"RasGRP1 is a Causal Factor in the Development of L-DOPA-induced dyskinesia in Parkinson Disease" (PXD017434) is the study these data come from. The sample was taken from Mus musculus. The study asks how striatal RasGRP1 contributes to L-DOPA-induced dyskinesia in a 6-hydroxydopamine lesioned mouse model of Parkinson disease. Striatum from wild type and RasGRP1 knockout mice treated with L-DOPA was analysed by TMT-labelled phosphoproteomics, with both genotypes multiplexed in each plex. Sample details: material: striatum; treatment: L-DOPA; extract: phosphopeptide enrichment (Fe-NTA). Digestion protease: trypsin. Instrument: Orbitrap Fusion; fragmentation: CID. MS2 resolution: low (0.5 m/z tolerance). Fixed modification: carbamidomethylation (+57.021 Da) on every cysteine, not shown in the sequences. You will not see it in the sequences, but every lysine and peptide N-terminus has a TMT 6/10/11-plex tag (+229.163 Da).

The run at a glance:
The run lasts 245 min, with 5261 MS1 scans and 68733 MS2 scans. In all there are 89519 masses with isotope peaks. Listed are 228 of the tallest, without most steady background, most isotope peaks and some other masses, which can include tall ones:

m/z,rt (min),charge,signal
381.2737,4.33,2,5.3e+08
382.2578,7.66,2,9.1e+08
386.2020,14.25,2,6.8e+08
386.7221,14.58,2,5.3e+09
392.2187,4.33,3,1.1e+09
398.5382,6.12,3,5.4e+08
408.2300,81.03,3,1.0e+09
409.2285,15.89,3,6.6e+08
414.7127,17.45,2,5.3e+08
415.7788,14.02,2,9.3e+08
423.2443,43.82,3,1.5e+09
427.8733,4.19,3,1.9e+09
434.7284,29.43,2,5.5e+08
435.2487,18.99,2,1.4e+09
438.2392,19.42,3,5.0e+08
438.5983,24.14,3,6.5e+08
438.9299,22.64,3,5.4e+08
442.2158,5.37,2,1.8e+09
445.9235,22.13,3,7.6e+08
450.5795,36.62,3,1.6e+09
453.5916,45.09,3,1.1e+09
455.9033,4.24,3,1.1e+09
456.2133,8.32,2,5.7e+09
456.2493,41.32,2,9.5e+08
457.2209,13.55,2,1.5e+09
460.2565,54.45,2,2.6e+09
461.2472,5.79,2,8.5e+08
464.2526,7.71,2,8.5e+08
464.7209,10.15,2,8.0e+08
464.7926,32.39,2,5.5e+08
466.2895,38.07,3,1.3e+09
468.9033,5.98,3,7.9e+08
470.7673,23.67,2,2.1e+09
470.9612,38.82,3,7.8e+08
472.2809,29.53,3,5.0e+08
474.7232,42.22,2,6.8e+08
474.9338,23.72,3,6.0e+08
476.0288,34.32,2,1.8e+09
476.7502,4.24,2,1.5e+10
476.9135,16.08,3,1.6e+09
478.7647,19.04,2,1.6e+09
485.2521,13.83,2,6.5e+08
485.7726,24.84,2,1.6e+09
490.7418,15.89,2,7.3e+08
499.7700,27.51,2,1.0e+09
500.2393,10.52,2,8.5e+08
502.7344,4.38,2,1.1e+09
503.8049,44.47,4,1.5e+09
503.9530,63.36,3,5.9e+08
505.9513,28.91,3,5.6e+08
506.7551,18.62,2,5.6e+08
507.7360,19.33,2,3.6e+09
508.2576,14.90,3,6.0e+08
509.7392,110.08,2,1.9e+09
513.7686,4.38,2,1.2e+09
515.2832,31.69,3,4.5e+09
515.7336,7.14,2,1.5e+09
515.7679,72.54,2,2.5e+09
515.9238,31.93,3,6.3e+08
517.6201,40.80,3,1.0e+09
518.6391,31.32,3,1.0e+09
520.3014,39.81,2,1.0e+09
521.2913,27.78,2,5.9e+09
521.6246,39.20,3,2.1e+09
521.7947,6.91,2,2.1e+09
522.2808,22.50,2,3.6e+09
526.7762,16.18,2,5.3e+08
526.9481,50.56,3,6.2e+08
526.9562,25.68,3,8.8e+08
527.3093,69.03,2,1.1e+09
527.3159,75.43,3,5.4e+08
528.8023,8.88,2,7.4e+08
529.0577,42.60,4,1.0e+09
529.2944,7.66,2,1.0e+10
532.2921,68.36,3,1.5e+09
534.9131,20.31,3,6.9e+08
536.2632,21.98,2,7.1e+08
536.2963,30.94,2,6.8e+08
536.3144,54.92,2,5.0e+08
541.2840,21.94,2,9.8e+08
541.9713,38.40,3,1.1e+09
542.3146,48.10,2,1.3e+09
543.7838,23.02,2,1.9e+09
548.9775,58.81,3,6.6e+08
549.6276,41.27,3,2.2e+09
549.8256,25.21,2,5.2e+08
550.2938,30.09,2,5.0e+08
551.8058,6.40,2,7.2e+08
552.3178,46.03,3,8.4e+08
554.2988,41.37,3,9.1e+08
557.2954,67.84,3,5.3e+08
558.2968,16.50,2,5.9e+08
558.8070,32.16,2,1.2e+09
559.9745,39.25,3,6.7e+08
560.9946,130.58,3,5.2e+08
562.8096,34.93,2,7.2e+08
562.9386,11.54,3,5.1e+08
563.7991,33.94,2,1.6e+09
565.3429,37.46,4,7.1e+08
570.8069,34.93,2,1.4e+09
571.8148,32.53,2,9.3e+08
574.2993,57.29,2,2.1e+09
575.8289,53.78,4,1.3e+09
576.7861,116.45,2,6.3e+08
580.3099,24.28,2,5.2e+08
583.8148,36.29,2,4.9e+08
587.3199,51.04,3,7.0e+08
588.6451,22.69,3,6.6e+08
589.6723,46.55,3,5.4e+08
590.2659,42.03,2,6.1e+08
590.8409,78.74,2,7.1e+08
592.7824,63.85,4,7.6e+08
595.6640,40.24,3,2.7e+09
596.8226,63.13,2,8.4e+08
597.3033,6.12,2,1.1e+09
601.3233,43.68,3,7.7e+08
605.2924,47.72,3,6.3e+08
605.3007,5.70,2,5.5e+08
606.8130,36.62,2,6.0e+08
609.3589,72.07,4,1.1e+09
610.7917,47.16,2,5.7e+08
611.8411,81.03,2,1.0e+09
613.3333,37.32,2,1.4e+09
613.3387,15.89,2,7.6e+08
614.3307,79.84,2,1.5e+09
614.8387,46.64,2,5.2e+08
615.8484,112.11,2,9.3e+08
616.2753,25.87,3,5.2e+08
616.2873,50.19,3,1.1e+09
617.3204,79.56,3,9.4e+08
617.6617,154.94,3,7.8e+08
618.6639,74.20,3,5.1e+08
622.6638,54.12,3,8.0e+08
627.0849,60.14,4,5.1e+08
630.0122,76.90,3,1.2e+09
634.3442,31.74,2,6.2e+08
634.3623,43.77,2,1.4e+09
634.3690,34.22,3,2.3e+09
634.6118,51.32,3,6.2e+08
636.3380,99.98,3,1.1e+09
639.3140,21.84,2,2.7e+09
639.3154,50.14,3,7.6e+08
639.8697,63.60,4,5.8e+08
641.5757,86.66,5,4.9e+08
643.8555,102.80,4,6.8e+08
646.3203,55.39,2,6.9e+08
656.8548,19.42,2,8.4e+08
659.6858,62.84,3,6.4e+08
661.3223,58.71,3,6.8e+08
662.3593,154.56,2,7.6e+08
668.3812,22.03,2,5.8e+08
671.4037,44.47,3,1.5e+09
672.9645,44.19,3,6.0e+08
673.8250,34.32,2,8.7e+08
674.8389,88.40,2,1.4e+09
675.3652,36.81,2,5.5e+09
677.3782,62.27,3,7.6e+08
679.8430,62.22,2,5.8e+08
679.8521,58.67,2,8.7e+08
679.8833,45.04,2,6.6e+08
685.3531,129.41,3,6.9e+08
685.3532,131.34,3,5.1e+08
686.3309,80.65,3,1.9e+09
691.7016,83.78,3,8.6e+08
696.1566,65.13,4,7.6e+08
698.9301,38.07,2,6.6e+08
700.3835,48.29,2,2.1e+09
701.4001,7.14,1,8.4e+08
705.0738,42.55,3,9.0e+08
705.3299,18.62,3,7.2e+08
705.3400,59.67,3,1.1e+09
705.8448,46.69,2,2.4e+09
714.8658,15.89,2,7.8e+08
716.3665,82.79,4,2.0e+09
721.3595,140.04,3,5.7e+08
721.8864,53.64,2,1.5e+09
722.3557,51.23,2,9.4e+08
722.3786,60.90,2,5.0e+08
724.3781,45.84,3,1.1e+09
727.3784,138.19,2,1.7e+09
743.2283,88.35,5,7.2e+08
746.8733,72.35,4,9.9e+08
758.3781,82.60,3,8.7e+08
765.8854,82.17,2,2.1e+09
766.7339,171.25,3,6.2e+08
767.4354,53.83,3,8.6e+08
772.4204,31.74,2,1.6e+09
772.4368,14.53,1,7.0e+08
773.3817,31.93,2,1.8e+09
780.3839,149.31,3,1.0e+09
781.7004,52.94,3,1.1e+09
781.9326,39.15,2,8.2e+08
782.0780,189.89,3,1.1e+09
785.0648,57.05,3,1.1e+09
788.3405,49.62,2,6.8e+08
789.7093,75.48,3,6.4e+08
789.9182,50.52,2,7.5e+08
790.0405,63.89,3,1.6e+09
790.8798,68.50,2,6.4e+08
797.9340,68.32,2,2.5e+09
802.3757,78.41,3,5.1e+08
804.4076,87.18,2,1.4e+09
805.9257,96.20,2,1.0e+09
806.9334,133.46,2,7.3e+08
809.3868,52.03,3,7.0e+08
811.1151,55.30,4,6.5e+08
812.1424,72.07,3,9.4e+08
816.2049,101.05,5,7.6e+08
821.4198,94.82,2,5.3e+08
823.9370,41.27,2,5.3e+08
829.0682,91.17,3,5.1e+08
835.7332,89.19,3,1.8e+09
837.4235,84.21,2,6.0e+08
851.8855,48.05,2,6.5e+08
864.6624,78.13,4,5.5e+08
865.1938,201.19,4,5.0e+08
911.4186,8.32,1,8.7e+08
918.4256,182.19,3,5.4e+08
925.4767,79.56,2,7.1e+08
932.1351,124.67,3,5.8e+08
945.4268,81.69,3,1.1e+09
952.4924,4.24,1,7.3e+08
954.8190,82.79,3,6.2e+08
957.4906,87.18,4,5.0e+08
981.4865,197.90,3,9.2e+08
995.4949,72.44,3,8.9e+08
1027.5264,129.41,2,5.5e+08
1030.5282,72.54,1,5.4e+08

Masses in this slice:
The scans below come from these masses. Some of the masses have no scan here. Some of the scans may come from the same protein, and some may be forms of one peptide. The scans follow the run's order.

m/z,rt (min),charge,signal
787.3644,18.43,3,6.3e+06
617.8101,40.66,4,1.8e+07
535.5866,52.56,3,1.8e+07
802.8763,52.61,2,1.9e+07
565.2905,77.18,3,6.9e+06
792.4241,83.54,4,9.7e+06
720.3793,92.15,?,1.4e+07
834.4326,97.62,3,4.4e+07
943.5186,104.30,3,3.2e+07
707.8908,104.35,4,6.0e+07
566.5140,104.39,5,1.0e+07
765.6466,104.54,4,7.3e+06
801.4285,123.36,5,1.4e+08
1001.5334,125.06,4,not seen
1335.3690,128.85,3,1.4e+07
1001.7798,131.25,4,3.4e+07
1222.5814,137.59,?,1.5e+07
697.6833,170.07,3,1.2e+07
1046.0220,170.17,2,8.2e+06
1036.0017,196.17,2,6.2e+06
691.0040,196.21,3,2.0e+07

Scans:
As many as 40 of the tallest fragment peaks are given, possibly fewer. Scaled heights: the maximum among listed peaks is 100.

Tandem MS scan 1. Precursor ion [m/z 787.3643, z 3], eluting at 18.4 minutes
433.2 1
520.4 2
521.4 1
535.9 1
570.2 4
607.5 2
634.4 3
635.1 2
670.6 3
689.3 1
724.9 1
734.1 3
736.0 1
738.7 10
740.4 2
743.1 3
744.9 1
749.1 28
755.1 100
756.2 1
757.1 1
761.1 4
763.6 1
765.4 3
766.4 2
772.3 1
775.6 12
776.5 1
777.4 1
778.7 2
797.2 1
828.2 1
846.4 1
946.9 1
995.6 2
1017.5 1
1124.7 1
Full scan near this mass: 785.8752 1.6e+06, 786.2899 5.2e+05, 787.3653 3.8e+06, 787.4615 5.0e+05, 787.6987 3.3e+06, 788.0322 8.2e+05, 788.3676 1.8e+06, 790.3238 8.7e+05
First choice: SSHENRES(ph)ETEGTSSGK
Probability correct: 0.65
Next best: SS(ph)HENRESETEGTSSGK, probability 0.15; S(ph)SHENRESETEGTSSGK, probability 0.15
Source protein: Zinc finger with KRAB and SCAN domains 16 (Zkscan16, A2ALW2)
Peak identities for the leading candidate: prec-H3PO4+++ (755.1) | b11-H3PO4++ (749.1) | b8-H3PO4++ (570.2) | b4+ (670.6) | b10++ (734.1) | y6+ (765.4) | b9-H3PO4++ (634.4) | y12-H3PO4++ (740.4) | y4+ (607.5) | y6+ M+1 (766.4)

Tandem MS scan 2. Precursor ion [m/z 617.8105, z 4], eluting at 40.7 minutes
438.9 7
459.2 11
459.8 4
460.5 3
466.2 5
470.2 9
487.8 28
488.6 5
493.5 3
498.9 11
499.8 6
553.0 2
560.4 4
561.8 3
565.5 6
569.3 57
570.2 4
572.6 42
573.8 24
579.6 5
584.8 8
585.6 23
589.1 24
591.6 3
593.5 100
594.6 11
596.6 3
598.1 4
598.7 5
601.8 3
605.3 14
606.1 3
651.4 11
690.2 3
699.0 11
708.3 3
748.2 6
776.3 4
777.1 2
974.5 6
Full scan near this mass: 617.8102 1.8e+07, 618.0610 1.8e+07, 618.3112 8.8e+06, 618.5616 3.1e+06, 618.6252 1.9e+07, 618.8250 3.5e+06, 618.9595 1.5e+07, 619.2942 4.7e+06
First choice: QSHS(ph)PQPSS(ph)PEPSKK
Probability correct: 0.70
Next best: QS(ph)HSPQPSS(ph)PEPSKK, probability 0.10; QSHS(ph)PQPS(ph)SPEPSKK, probability 0.05
Source protein: Junctophilin-1 (Jph1, Q9ET80)
Peak identities for the leading candidate: prec-H3PO4++++ (593.5) | y6++ (572.6) | y4++ (459.2) | y9+++ (498.9) | b4-H3PO4+ (651.4) | b6-H3PO4++ (438.9) | b6+ (974.5)

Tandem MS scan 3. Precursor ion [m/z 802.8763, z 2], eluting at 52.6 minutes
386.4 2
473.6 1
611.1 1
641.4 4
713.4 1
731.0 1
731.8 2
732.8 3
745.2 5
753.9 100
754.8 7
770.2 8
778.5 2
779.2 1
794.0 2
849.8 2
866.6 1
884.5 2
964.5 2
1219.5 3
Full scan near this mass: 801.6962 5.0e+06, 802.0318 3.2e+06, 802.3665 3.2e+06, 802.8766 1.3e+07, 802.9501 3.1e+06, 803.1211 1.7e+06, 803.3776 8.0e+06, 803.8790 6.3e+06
First choice: RPQS(ph)ADAYMTR
Probability correct: 0.98
Source protein: WD repeat-containing protein 47 (Wdr47, Q8CGF6)
Peak identities: prec-H3PO4++ (753.9) | y5+ (641.4) | y10+ (1219.5) | b4+ (778.5) | b6+ (964.5) | b1+ (386.4) | b6-H3PO4+ (866.6)

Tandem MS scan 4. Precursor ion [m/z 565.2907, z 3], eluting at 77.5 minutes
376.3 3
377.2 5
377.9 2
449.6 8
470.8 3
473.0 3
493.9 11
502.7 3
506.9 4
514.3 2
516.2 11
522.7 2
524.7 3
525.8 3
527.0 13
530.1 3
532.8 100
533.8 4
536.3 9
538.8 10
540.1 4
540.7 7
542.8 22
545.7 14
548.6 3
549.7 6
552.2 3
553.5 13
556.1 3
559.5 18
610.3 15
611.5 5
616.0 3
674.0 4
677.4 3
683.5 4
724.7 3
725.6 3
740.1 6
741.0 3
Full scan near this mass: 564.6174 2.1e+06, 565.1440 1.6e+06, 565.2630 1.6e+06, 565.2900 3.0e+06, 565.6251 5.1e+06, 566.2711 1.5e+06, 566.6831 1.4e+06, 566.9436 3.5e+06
First choice: LSRS(ph)ESDFSK
Probability correct: 0.40
Next best: LS(ph)RSESDFSK, probability 0.30; LSRSES(ph)DFSK, probability 0.20
Source protein: Protein unc-13 homolog C (Unc13c, Q8K0T7)
Peak identities for the leading candidate: prec-H3PO4+++ (532.8) | b7++ (542.8) | prec-H2O+++ (559.5) | y3+ (610.3) | y7-H2O++ (545.7) | b7-H3PO4++ (493.9) | y1+ (376.3)

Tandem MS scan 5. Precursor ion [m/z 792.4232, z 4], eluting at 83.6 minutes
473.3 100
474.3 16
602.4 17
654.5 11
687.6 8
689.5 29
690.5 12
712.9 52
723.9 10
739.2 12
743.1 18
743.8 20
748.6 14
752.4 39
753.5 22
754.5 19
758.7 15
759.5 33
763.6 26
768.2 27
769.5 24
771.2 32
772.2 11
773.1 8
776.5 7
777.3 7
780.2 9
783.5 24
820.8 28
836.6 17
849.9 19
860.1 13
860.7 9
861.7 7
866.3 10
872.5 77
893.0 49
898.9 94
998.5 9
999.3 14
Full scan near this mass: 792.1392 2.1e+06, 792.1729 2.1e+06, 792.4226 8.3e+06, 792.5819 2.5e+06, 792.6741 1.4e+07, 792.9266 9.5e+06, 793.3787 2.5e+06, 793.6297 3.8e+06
First choice: HSNLKPAPTVPAAPSS(ph)PDATSEPK
Probability correct: 0.75
Next best: HSNLKPAPTVPAAPS(ph)SPDATSEPK, probability 0.10
Source protein: Cell cycle exit and neuronal differentiation protein 1 (Cend1, Q9JKC6)
Peak identities for the leading candidate: y2+ (473.3) | b22+++ or b23-H3PO4+++ (898.9) | b13++ (872.5) | y11++ (712.9) | b10++ (752.4) | y4+ (689.5) | prec-H3PO4++++ (768.2) | y3+ (602.4) | b12++ (836.6) | y2+ M+1 (474.3) | y12++ (748.6) | y4+ M+1 (690.5)

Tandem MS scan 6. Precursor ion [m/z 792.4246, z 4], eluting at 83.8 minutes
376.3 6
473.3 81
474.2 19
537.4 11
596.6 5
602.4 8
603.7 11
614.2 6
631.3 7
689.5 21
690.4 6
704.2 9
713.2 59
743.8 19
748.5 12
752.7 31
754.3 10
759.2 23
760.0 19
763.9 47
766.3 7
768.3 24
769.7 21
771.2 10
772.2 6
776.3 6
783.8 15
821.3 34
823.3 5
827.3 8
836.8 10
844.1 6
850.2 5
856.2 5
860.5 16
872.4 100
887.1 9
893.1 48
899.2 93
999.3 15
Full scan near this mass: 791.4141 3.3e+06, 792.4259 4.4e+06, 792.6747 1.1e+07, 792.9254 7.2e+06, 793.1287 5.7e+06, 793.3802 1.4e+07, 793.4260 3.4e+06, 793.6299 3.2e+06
First choice: HSNLKPAPTVPAAPSS(ph)PDATSEPK
Probability correct: 0.70
Next best: HSNLKPAPTVPAAPS(ph)SPDATSEPK, probability 0.10; HSNLKPAPTVPAAPSSPDAT(ph)SEPK, probability 0.10; HSNLKPAPTVPAAPSSPDATS(ph)EPK, probability 0.05
Source protein: Cell cycle exit and neuronal differentiation protein 1 (Cend1, Q9JKC6)
Peak identities for the leading candidate: b13++ (872.4) | y2+ (473.3) | y11++ (713.2) | b10++ (752.7) | prec-H3PO4++++ (768.3) | y4+ (689.5) | b18+++ (769.7) | y2+ M+1 (474.2) | y13++ or y14-H3PO4++ (783.8) | y12++ (748.5) | b7++ (603.7) | y8++ (537.4) | b12++ (836.8) | y3+ (602.4) | y1+ (376.3) | y4+ M+1 (690.4) | b14+++ (614.2)

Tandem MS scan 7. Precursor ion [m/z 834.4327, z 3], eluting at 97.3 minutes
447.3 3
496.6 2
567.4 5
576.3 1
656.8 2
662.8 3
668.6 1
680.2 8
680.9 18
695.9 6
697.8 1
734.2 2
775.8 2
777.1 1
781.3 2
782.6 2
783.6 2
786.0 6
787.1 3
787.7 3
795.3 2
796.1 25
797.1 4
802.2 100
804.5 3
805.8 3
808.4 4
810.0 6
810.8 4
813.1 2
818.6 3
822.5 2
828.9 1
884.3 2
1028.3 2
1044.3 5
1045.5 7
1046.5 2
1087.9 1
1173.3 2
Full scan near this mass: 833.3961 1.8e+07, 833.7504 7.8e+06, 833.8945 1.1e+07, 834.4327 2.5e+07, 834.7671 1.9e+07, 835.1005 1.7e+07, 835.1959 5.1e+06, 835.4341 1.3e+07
First choice: unknown

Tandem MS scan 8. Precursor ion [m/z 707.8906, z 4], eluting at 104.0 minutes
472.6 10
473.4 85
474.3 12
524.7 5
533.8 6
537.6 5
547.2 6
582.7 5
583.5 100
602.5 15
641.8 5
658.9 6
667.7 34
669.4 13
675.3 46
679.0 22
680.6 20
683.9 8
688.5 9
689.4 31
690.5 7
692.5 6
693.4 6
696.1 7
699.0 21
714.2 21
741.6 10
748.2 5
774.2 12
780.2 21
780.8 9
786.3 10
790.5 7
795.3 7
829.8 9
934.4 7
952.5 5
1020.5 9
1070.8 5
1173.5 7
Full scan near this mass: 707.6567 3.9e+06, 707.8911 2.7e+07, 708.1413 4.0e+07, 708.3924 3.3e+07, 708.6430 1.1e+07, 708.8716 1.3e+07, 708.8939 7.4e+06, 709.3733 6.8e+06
First choice: LKPAPTVPAAPSS(ph)PDATSEPK
Probability correct: 0.75
Next best: LKPAPTVPAAPS(ph)SPDATSEPK, probability 0.25
Source protein: Cell cycle exit and neuronal differentiation protein 1 (Cend1, Q9JKC6)
Peak identities for the leading candidate: b7++ (583.5) | y2+ (473.4) | b9++ (667.7) | y4+ (689.4) | y3+ (602.5) | y2+ M+1 (474.3) | b12-H2O++ (786.3) | b13-H3PO4++ or y20+++ (829.8) | b16++ (1020.5) | b12++ (795.3) | y5+ (790.5) | y4+ M+1 (690.5) | b17++ (1070.8) | y8++ (537.6)

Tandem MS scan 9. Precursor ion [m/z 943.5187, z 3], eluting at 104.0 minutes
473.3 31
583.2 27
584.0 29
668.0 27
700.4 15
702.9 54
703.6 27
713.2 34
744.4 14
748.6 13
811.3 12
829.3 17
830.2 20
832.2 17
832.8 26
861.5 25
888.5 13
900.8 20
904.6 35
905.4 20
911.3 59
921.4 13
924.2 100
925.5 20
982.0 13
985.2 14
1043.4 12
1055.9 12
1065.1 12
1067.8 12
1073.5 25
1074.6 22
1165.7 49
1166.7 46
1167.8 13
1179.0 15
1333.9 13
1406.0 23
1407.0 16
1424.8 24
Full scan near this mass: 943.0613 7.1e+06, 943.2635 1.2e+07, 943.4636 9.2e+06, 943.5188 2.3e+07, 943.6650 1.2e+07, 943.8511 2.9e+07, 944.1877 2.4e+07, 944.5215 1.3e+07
First choice: LKPAPTVPAAPSS(ph)PDATSEPK
Probability correct: 0.75
Next best: LKPAPTVPAAPS(ph)SPDATSEPK, probability 0.10
Source protein: Cell cycle exit and neuronal differentiation protein 1 (Cend1, Q9JKC6)
Peak identities for the leading candidate: prec-H3PO4+++ (911.3) | b10++ (702.9) | b7+ (1165.7) | b7+ M+1 (1166.7) | y11++ (713.2) | y2+ (473.3) | y6+ (861.5) | y8+ (1073.5) | y11+ (1424.8) | y14++ (832.2) | b19++ (1179.0) | b2+ (700.4) | b9+ (1333.9) | y12++ (748.6) | y19++ or b18-H3PO4++ (1065.1)

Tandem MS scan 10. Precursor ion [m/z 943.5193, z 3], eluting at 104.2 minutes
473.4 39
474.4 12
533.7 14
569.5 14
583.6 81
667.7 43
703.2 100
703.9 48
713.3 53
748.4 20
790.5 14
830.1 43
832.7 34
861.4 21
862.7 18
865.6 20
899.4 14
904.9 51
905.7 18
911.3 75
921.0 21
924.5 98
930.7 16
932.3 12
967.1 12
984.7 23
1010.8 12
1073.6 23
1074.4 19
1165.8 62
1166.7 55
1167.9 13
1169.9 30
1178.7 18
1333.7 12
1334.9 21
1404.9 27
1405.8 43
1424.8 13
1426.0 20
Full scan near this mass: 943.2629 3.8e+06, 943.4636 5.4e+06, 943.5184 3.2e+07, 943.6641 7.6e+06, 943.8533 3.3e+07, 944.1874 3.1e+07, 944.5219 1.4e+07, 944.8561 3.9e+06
First choice: LKPAPTVPAAPSS(ph)PDATSEPK
Probability correct: 0.90
Next best: LKPAPTVPAAPS(ph)SPDATSEPK, probability 0.10
Source protein: Cell cycle exit and neuronal differentiation protein 1 (Cend1, Q9JKC6)
Peak identities for the leading candidate: b10++ (703.2) | b7++ (583.6) | prec-H3PO4+++ (911.3) | b7+ (1165.8) | b7+ M+1 (1166.7) | y11++ (713.3) | b9++ (667.7) | y2+ (473.4) | y14++ (832.7) | b10+ (1404.9) | y8+ (1073.6) | b15++ (984.7) | y6+ (861.4) | y12++ (748.4) | y8+ M+1 (1074.4) | b19++ (1178.7) | y5+ (790.5) | y11+ (1424.8) | y2+ M+1 (474.4) | y16++ (932.3)

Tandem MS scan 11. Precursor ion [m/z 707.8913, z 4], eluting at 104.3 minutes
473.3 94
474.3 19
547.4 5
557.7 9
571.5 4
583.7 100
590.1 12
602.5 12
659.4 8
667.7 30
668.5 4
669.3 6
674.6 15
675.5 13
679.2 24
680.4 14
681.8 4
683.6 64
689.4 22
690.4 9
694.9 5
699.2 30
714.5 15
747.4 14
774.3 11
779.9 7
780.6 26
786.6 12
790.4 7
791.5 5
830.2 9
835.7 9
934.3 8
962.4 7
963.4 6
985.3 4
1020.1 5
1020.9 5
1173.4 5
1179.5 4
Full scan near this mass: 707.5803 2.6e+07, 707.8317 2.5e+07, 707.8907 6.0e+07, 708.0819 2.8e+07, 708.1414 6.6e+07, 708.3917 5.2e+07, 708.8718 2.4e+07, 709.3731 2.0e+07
Same neutral mass as scan 10, at another charge and at about the same time. Recurring here: that scan's b7++, b9++, y2+ and y5+.
First choice: LKPAPTVPAAPSS(ph)PDATSEPK
Probability correct: 0.70
Next best: LKPAPTVPAAPS(ph)SPDATSEPK, probability 0.15
Source protein: Cell cycle exit and neuronal differentiation protein 1 (Cend1, Q9JKC6)
Peak identities for the leading candidate: b7++ (583.7) | y2+ (473.3) | prec-H3PO4++++ (683.6) | b9++ (667.7) | y12-H3PO4++ (699.2) | b3-NH3+ (780.6) | y4+ (689.4) | y2+ M+1 (474.3) | y3+ (602.5) | y4+ M+1 (690.4) | y5+ (790.4) | b16++ (1020.1) | y5+ M+1 (791.5)

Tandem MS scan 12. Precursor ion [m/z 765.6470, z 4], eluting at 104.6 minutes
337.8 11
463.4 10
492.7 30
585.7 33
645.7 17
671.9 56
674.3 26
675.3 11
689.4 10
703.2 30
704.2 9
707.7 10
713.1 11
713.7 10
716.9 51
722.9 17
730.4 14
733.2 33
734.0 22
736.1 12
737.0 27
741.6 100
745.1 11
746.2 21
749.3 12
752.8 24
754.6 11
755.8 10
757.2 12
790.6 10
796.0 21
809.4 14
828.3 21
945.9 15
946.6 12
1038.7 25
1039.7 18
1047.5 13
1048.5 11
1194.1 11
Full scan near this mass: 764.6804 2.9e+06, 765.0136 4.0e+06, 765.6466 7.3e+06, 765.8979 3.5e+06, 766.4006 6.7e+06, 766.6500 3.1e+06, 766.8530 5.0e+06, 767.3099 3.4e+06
First choice: RS(ph)SDGGDGEGSELVKPLYPSNK
Probability correct: 0.40
Next best: RSS(ph)DGGDGEGSELVKPLYPSNK, probability 0.40; RSSDGGDGEGS(ph)ELVKPLYPSNK, probability 0.10
Source protein: Serine/threonine-protein kinase Nek4 (Nek4, Q9Z1J2)
Peak identities for the leading candidate: prec-H3PO4++++ (741.6) | b15+++ (671.9) | b9++ (585.7) | b7++ (492.7) | y8++ (703.2) | y4+ (674.3) | y15++ (1038.7) | b14++ (828.3) | y13++ (945.9) | y7+ (1047.5) | y4++ (337.8) | b18++ (1194.1) | y4+ M+1 (675.3)

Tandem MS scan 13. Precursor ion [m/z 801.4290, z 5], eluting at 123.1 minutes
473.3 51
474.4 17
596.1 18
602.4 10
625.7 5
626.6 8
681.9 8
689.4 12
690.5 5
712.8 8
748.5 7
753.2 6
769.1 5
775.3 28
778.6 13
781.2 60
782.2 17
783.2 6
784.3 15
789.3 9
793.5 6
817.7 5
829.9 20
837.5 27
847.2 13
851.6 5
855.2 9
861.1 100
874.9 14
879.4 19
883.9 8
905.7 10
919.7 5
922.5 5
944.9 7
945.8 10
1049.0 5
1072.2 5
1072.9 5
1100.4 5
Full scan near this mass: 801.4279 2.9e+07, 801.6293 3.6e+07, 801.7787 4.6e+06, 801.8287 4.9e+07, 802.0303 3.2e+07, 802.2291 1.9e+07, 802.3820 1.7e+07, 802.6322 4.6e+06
Compared with scan 10, the neutral mass is about 1174.57 Da heavier. The peaks in common include scan 10's y2+, y11++ and y12++.
First choice: ADPVLLNNHSNLKPAPTVPAAPSS(ph)PDATSEPK
Probability correct: 0.65
Next best: ADPVLLNNHSNLKPAPTVPAAPS(ph)SPDATSEPK, probability 0.15
Source protein: Cell cycle exit and neuronal differentiation protein 1 (Cend1, Q9JKC6), if the peptide is right
Peak identities for the leading candidate: y2+ (473.3) | y2+ M+1 (474.4) | y4+ (689.4) | y3+ (602.4) | y11++ (712.8) | y12++ (748.5) | y4+ M+1 (690.5)

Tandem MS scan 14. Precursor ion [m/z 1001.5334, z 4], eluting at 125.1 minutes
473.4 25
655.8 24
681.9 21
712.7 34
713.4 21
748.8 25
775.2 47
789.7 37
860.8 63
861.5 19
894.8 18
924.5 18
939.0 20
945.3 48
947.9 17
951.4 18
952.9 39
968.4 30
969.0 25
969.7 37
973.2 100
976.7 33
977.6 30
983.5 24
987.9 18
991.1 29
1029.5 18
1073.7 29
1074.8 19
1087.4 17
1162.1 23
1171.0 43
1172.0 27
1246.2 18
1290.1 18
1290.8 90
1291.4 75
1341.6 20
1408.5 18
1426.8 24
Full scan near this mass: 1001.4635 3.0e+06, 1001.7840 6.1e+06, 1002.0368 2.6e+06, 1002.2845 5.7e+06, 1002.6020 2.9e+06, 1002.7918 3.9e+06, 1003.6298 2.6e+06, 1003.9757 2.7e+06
Compared with scan 10, this peptide measures about 1174.57 Da heavier. Shared peaks include that scan's y2+, y6+ and y8+. Shifted by that mass, divided by the ion's charge: that scan's b7++ to 1171.0 (b18++ here).
First choice: ADPVLLNNHSNLKPAPTVPAAPSS(ph)PDATSEPK
Probability correct: 0.70
Next best: ADPVLLNNHSNLKPAPTVPAAPS(ph)SPDATSEPK, probability 0.15
Source protein: Cell cycle exit and neuronal differentiation protein 1 (Cend1, Q9JKC6)
Peak identities for the leading candidate: b10+ (1290.8) | y21-H2O++ (1291.4) | b21+++ (860.8) | b24-H3PO4+++ (945.3) | b18++ (1171.0) | y8+ (1073.7) | y2+ (473.4) | y6+ (861.5) | y8+ M+1 (1074.8)

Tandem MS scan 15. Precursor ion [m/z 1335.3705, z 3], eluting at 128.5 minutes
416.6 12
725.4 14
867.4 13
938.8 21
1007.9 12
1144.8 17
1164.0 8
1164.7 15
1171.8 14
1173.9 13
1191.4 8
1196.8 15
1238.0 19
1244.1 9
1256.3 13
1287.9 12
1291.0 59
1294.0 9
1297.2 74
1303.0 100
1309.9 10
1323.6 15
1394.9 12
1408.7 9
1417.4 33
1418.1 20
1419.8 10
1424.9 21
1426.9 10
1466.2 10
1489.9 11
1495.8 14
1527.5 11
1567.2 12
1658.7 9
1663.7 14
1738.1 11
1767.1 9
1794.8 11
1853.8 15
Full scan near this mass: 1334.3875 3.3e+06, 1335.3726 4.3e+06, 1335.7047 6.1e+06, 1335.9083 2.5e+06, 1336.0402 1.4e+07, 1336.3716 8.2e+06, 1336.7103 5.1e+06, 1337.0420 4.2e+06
First choice: ADPVLLNN(deam)HSNLKPAPTVPAAPS(ph)SPDATSEPK
Probability correct: 0.30
Next best: ADPVLLN(deam)NHSNLKPAPTVPAAPS(ph)SPDATSEPK, probability 0.30; ADPVLLNNHSN(deam)LKPAPTVPAAPS(ph)SPDATSEPK, probability 0.15
Source protein: Cell cycle exit and neuronal differentiation protein 1 (Cend1, Q9JKC6), if the peptide is right
Peak identities for the leading candidate: prec-H3PO4+++ (1303.0) | b21++ (1291.0) | b24-H3PO4++ (1417.4) | y11+ (1424.9) | b13++ (938.8) | y30-H3PO4+++ or y29+++ (1164.7) | y14+ (1663.7) | y12+ (1495.8) | b5+ (725.4) | y21+++ (867.4) | y18-H2O++ (1007.9) | b2+ (416.6) | b25-H3PO4++ or b24++ (1466.2) | b28++ (1658.7) | y20++ (1244.1)

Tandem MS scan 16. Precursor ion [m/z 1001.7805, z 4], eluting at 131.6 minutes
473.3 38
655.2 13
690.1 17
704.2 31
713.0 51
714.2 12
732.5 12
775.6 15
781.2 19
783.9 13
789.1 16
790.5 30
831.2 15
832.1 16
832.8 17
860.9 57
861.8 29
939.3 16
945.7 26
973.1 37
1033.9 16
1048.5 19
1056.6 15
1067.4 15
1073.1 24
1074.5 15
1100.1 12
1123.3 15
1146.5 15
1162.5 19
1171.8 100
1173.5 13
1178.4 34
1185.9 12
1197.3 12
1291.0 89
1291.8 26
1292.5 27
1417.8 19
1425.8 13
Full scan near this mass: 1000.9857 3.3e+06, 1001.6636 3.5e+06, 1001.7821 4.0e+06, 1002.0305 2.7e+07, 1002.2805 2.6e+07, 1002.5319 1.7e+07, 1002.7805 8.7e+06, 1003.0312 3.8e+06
First choice: ADPVLLNNHSNLKPAPTVPAAPSS(ph)PDATSEPK picked at isotope +1
Probability correct: 0.30
Next best: ADPVLLNN(deam)HSNLKPAPTVPAAPSSPDAT(ph)SEPK, probability 0.05; ADPVLLN(deam)NHSNLKPAPTVPAAPSSPDAT(ph)SEPK, probability 0.05; ADPVLLNNHSNLKPAPTVPAAPS(ph)SPDATSEPK picked at isotope +1, probability 0.05
Source protein: Cell cycle exit and neuronal differentiation protein 1 (Cend1, Q9JKC6), if the peptide is right
Peak identities for the leading candidate: b21+++ (860.9) | y11++ (713.0) | y2+ (473.3) | y5+ (790.5) | b26+++ or b8-H2O+ (1048.5)

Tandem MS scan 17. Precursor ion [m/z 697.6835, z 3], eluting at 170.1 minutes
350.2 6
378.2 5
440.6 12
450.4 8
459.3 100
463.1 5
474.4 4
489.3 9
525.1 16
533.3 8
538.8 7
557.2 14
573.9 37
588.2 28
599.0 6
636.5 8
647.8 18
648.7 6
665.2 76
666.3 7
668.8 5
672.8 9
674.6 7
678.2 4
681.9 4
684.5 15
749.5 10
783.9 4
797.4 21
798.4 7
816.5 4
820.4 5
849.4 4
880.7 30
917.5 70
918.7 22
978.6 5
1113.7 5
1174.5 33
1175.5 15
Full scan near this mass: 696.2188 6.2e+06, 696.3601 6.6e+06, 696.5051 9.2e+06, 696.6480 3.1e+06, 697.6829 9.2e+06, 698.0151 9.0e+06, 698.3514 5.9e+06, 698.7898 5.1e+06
First choice: EDPLLT(ph)PVPASENPFR
Probability correct: 0.99
Source protein: Guanine nucleotide-binding protein G(I)/G(S)/G(O) subunit gamma-2 (Gng2, P63213)
Peak identities: y8++ (459.3) | prec-H3PO4+++ (665.2) | y8+ (917.5) | b8+ (1174.5) | b6-H3PO4+ (880.7) | b8++ (588.2) | b5+ (797.4) | y11++ (647.8) | b4+ (684.5) | b8+ M+1 (1175.5) | y10++ (557.2) | y6+ (749.5) | b7-H3PO4++ (489.3) | b9++ (636.5) | y4+ (533.3) | b5+ M+1 (798.4) | y11-H3PO4++ (599.0) | y10+ (1113.7) | y7+ (820.4) | b6+ (978.6) | b2+ (474.4)

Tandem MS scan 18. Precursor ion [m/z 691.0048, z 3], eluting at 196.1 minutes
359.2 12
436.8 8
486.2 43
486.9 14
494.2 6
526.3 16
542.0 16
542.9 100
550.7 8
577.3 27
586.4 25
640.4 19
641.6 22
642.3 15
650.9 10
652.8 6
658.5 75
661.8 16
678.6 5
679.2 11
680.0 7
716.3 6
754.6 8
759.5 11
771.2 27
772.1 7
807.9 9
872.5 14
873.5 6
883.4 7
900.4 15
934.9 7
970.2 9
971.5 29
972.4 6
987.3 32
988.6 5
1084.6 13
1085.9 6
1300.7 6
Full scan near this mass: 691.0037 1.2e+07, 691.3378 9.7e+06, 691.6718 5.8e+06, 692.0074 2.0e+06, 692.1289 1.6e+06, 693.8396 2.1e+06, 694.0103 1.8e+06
First choice: TGLEELVLSEMNS(ph)PSR
Probability correct: 0.98
Source protein: GRIP1-associated protein 1 (Gripap1, Q8VD04)
Peak identities: b8++ (542.9) | prec-H3PO4+++ (658.5) | y8+ (987.3) | b7+ (971.5) | b9-H2O++ (577.3) | y6+ (771.2) | b9++ (586.4) | y5+ (640.4) | y4+ (526.3) | y9-H2O++ (542.0) | y7+ (900.4) | b6+ (872.5) | b8+ (1084.6) | y3+ (359.2) | b5+ (759.5) | b10++ (650.9) | b13-H3PO4++ (807.9) | y9++ (550.7) | b6++ (436.8) | y6+ M+1 (772.1) | y7-NH3+ (883.4) | y8++ (494.2) | b11++ (716.3) | b10+ (1300.7) | b6+ M+1 (873.5) | b7+ M+1 (972.4)

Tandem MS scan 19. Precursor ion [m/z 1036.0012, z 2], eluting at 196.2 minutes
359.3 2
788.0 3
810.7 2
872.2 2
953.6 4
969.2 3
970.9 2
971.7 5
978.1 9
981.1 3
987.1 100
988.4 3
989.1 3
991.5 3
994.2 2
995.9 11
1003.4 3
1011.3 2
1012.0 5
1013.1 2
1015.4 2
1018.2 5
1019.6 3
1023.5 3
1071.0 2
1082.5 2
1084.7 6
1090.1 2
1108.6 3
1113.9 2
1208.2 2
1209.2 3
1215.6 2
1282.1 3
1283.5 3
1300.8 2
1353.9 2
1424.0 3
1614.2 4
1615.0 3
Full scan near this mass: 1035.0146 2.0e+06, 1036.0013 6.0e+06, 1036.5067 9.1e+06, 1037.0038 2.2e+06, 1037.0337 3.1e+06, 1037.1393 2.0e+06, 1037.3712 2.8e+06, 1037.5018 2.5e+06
The same neutral mass as scan 18, in a different charge state and at about the same time. The peaks in common include that scan's b7+, b8+, b10+ and y3+.
First choice: TGLEELVLSEMNS(ph)PSR
Probability correct: 0.80
Source protein: GRIP1-associated protein 1 (Gripap1, Q8VD04), if the peptide is right
Peak identities: prec-H3PO4++ (987.1) | b8+ (1084.7) | b7+ (971.7) | b7-H2O+ (953.6) | b10+ (1300.8) | y3+ (359.3) | y9-H2O+ (1082.5)

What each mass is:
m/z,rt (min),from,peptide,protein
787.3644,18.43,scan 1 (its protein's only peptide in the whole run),SSHENRES(ph)ETEGTSSGK (site uncertain),Zkscan16 (rests on one peptide)
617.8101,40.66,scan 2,QSHS(ph)PQPSS(ph)PEPSKK (site uncertain),Jph1
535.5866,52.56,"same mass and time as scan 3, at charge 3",RPQS(ph)ADAYMTR,Wdr47
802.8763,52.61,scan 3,RPQS(ph)ADAYMTR,Wdr47
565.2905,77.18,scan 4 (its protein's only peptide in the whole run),LSRS(ph)ESDFSK (site uncertain),Unc13c (rests on one peptide)
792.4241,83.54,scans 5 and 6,HSNLKPAPTVPAAPSS(ph)PDATSEPK (site uncertain),Cend1
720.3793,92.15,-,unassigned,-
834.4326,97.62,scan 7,unassigned,-
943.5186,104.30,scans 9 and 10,LKPAPTVPAAPSS(ph)PDATSEPK (site uncertain),Cend1
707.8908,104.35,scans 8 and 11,LKPAPTVPAAPSS(ph)PDATSEPK (site uncertain),Cend1
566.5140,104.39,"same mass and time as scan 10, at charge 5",LKPAPTVPAAPSS(ph)PDATSEPK (site uncertain),Cend1
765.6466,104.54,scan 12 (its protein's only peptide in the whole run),RS(ph)SDGGDGEGSELVKPLYPSNK (site uncertain),Nek4 (rests on one peptide)
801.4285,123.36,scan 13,ADPVLLNNHSNLKPAPTVPAAPSS(ph)PDATSEPK (uncertain),"Cend1, if the peptide is right"
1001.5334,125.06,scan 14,ADPVLLNNHSNLKPAPTVPAAPSS(ph)PDATSEPK (site uncertain),Cend1
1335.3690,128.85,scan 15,ADPVLLNN(deam)HSNLKPAPTVPAAPS(ph)SPDATSEPK (only a guess),"Cend1, if the peptide is right"
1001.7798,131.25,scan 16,ADPVLLNNHSNLKPAPTVPAAPSS(ph)PDATSEPK picked at isotope +1 (only a guess),"Cend1, if the peptide is right"
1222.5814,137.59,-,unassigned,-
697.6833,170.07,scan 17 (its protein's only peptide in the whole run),EDPLLT(ph)PVPASENPFR,Gng2 (rests on one peptide)
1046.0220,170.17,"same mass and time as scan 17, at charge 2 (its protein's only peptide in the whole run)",EDPLLT(ph)PVPASENPFR,Gng2 (rests on one peptide)
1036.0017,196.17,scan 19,TGLEELVLSEMNS(ph)PSR (uncertain),"Gripap1, if the peptide is right"
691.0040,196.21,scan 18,TGLEELVLSEMNS(ph)PSR,Gripap1

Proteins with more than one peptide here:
- Scans 5, 6, 8, 9, 10, 11 and 14: 3 peptides of Cell cycle exit and neuronal differentiation protein 1 (Cend1, Q9JKC6). These scans cover residues 67-98 of its 149 residues. Scans 13, 15 and 16 may belong here too.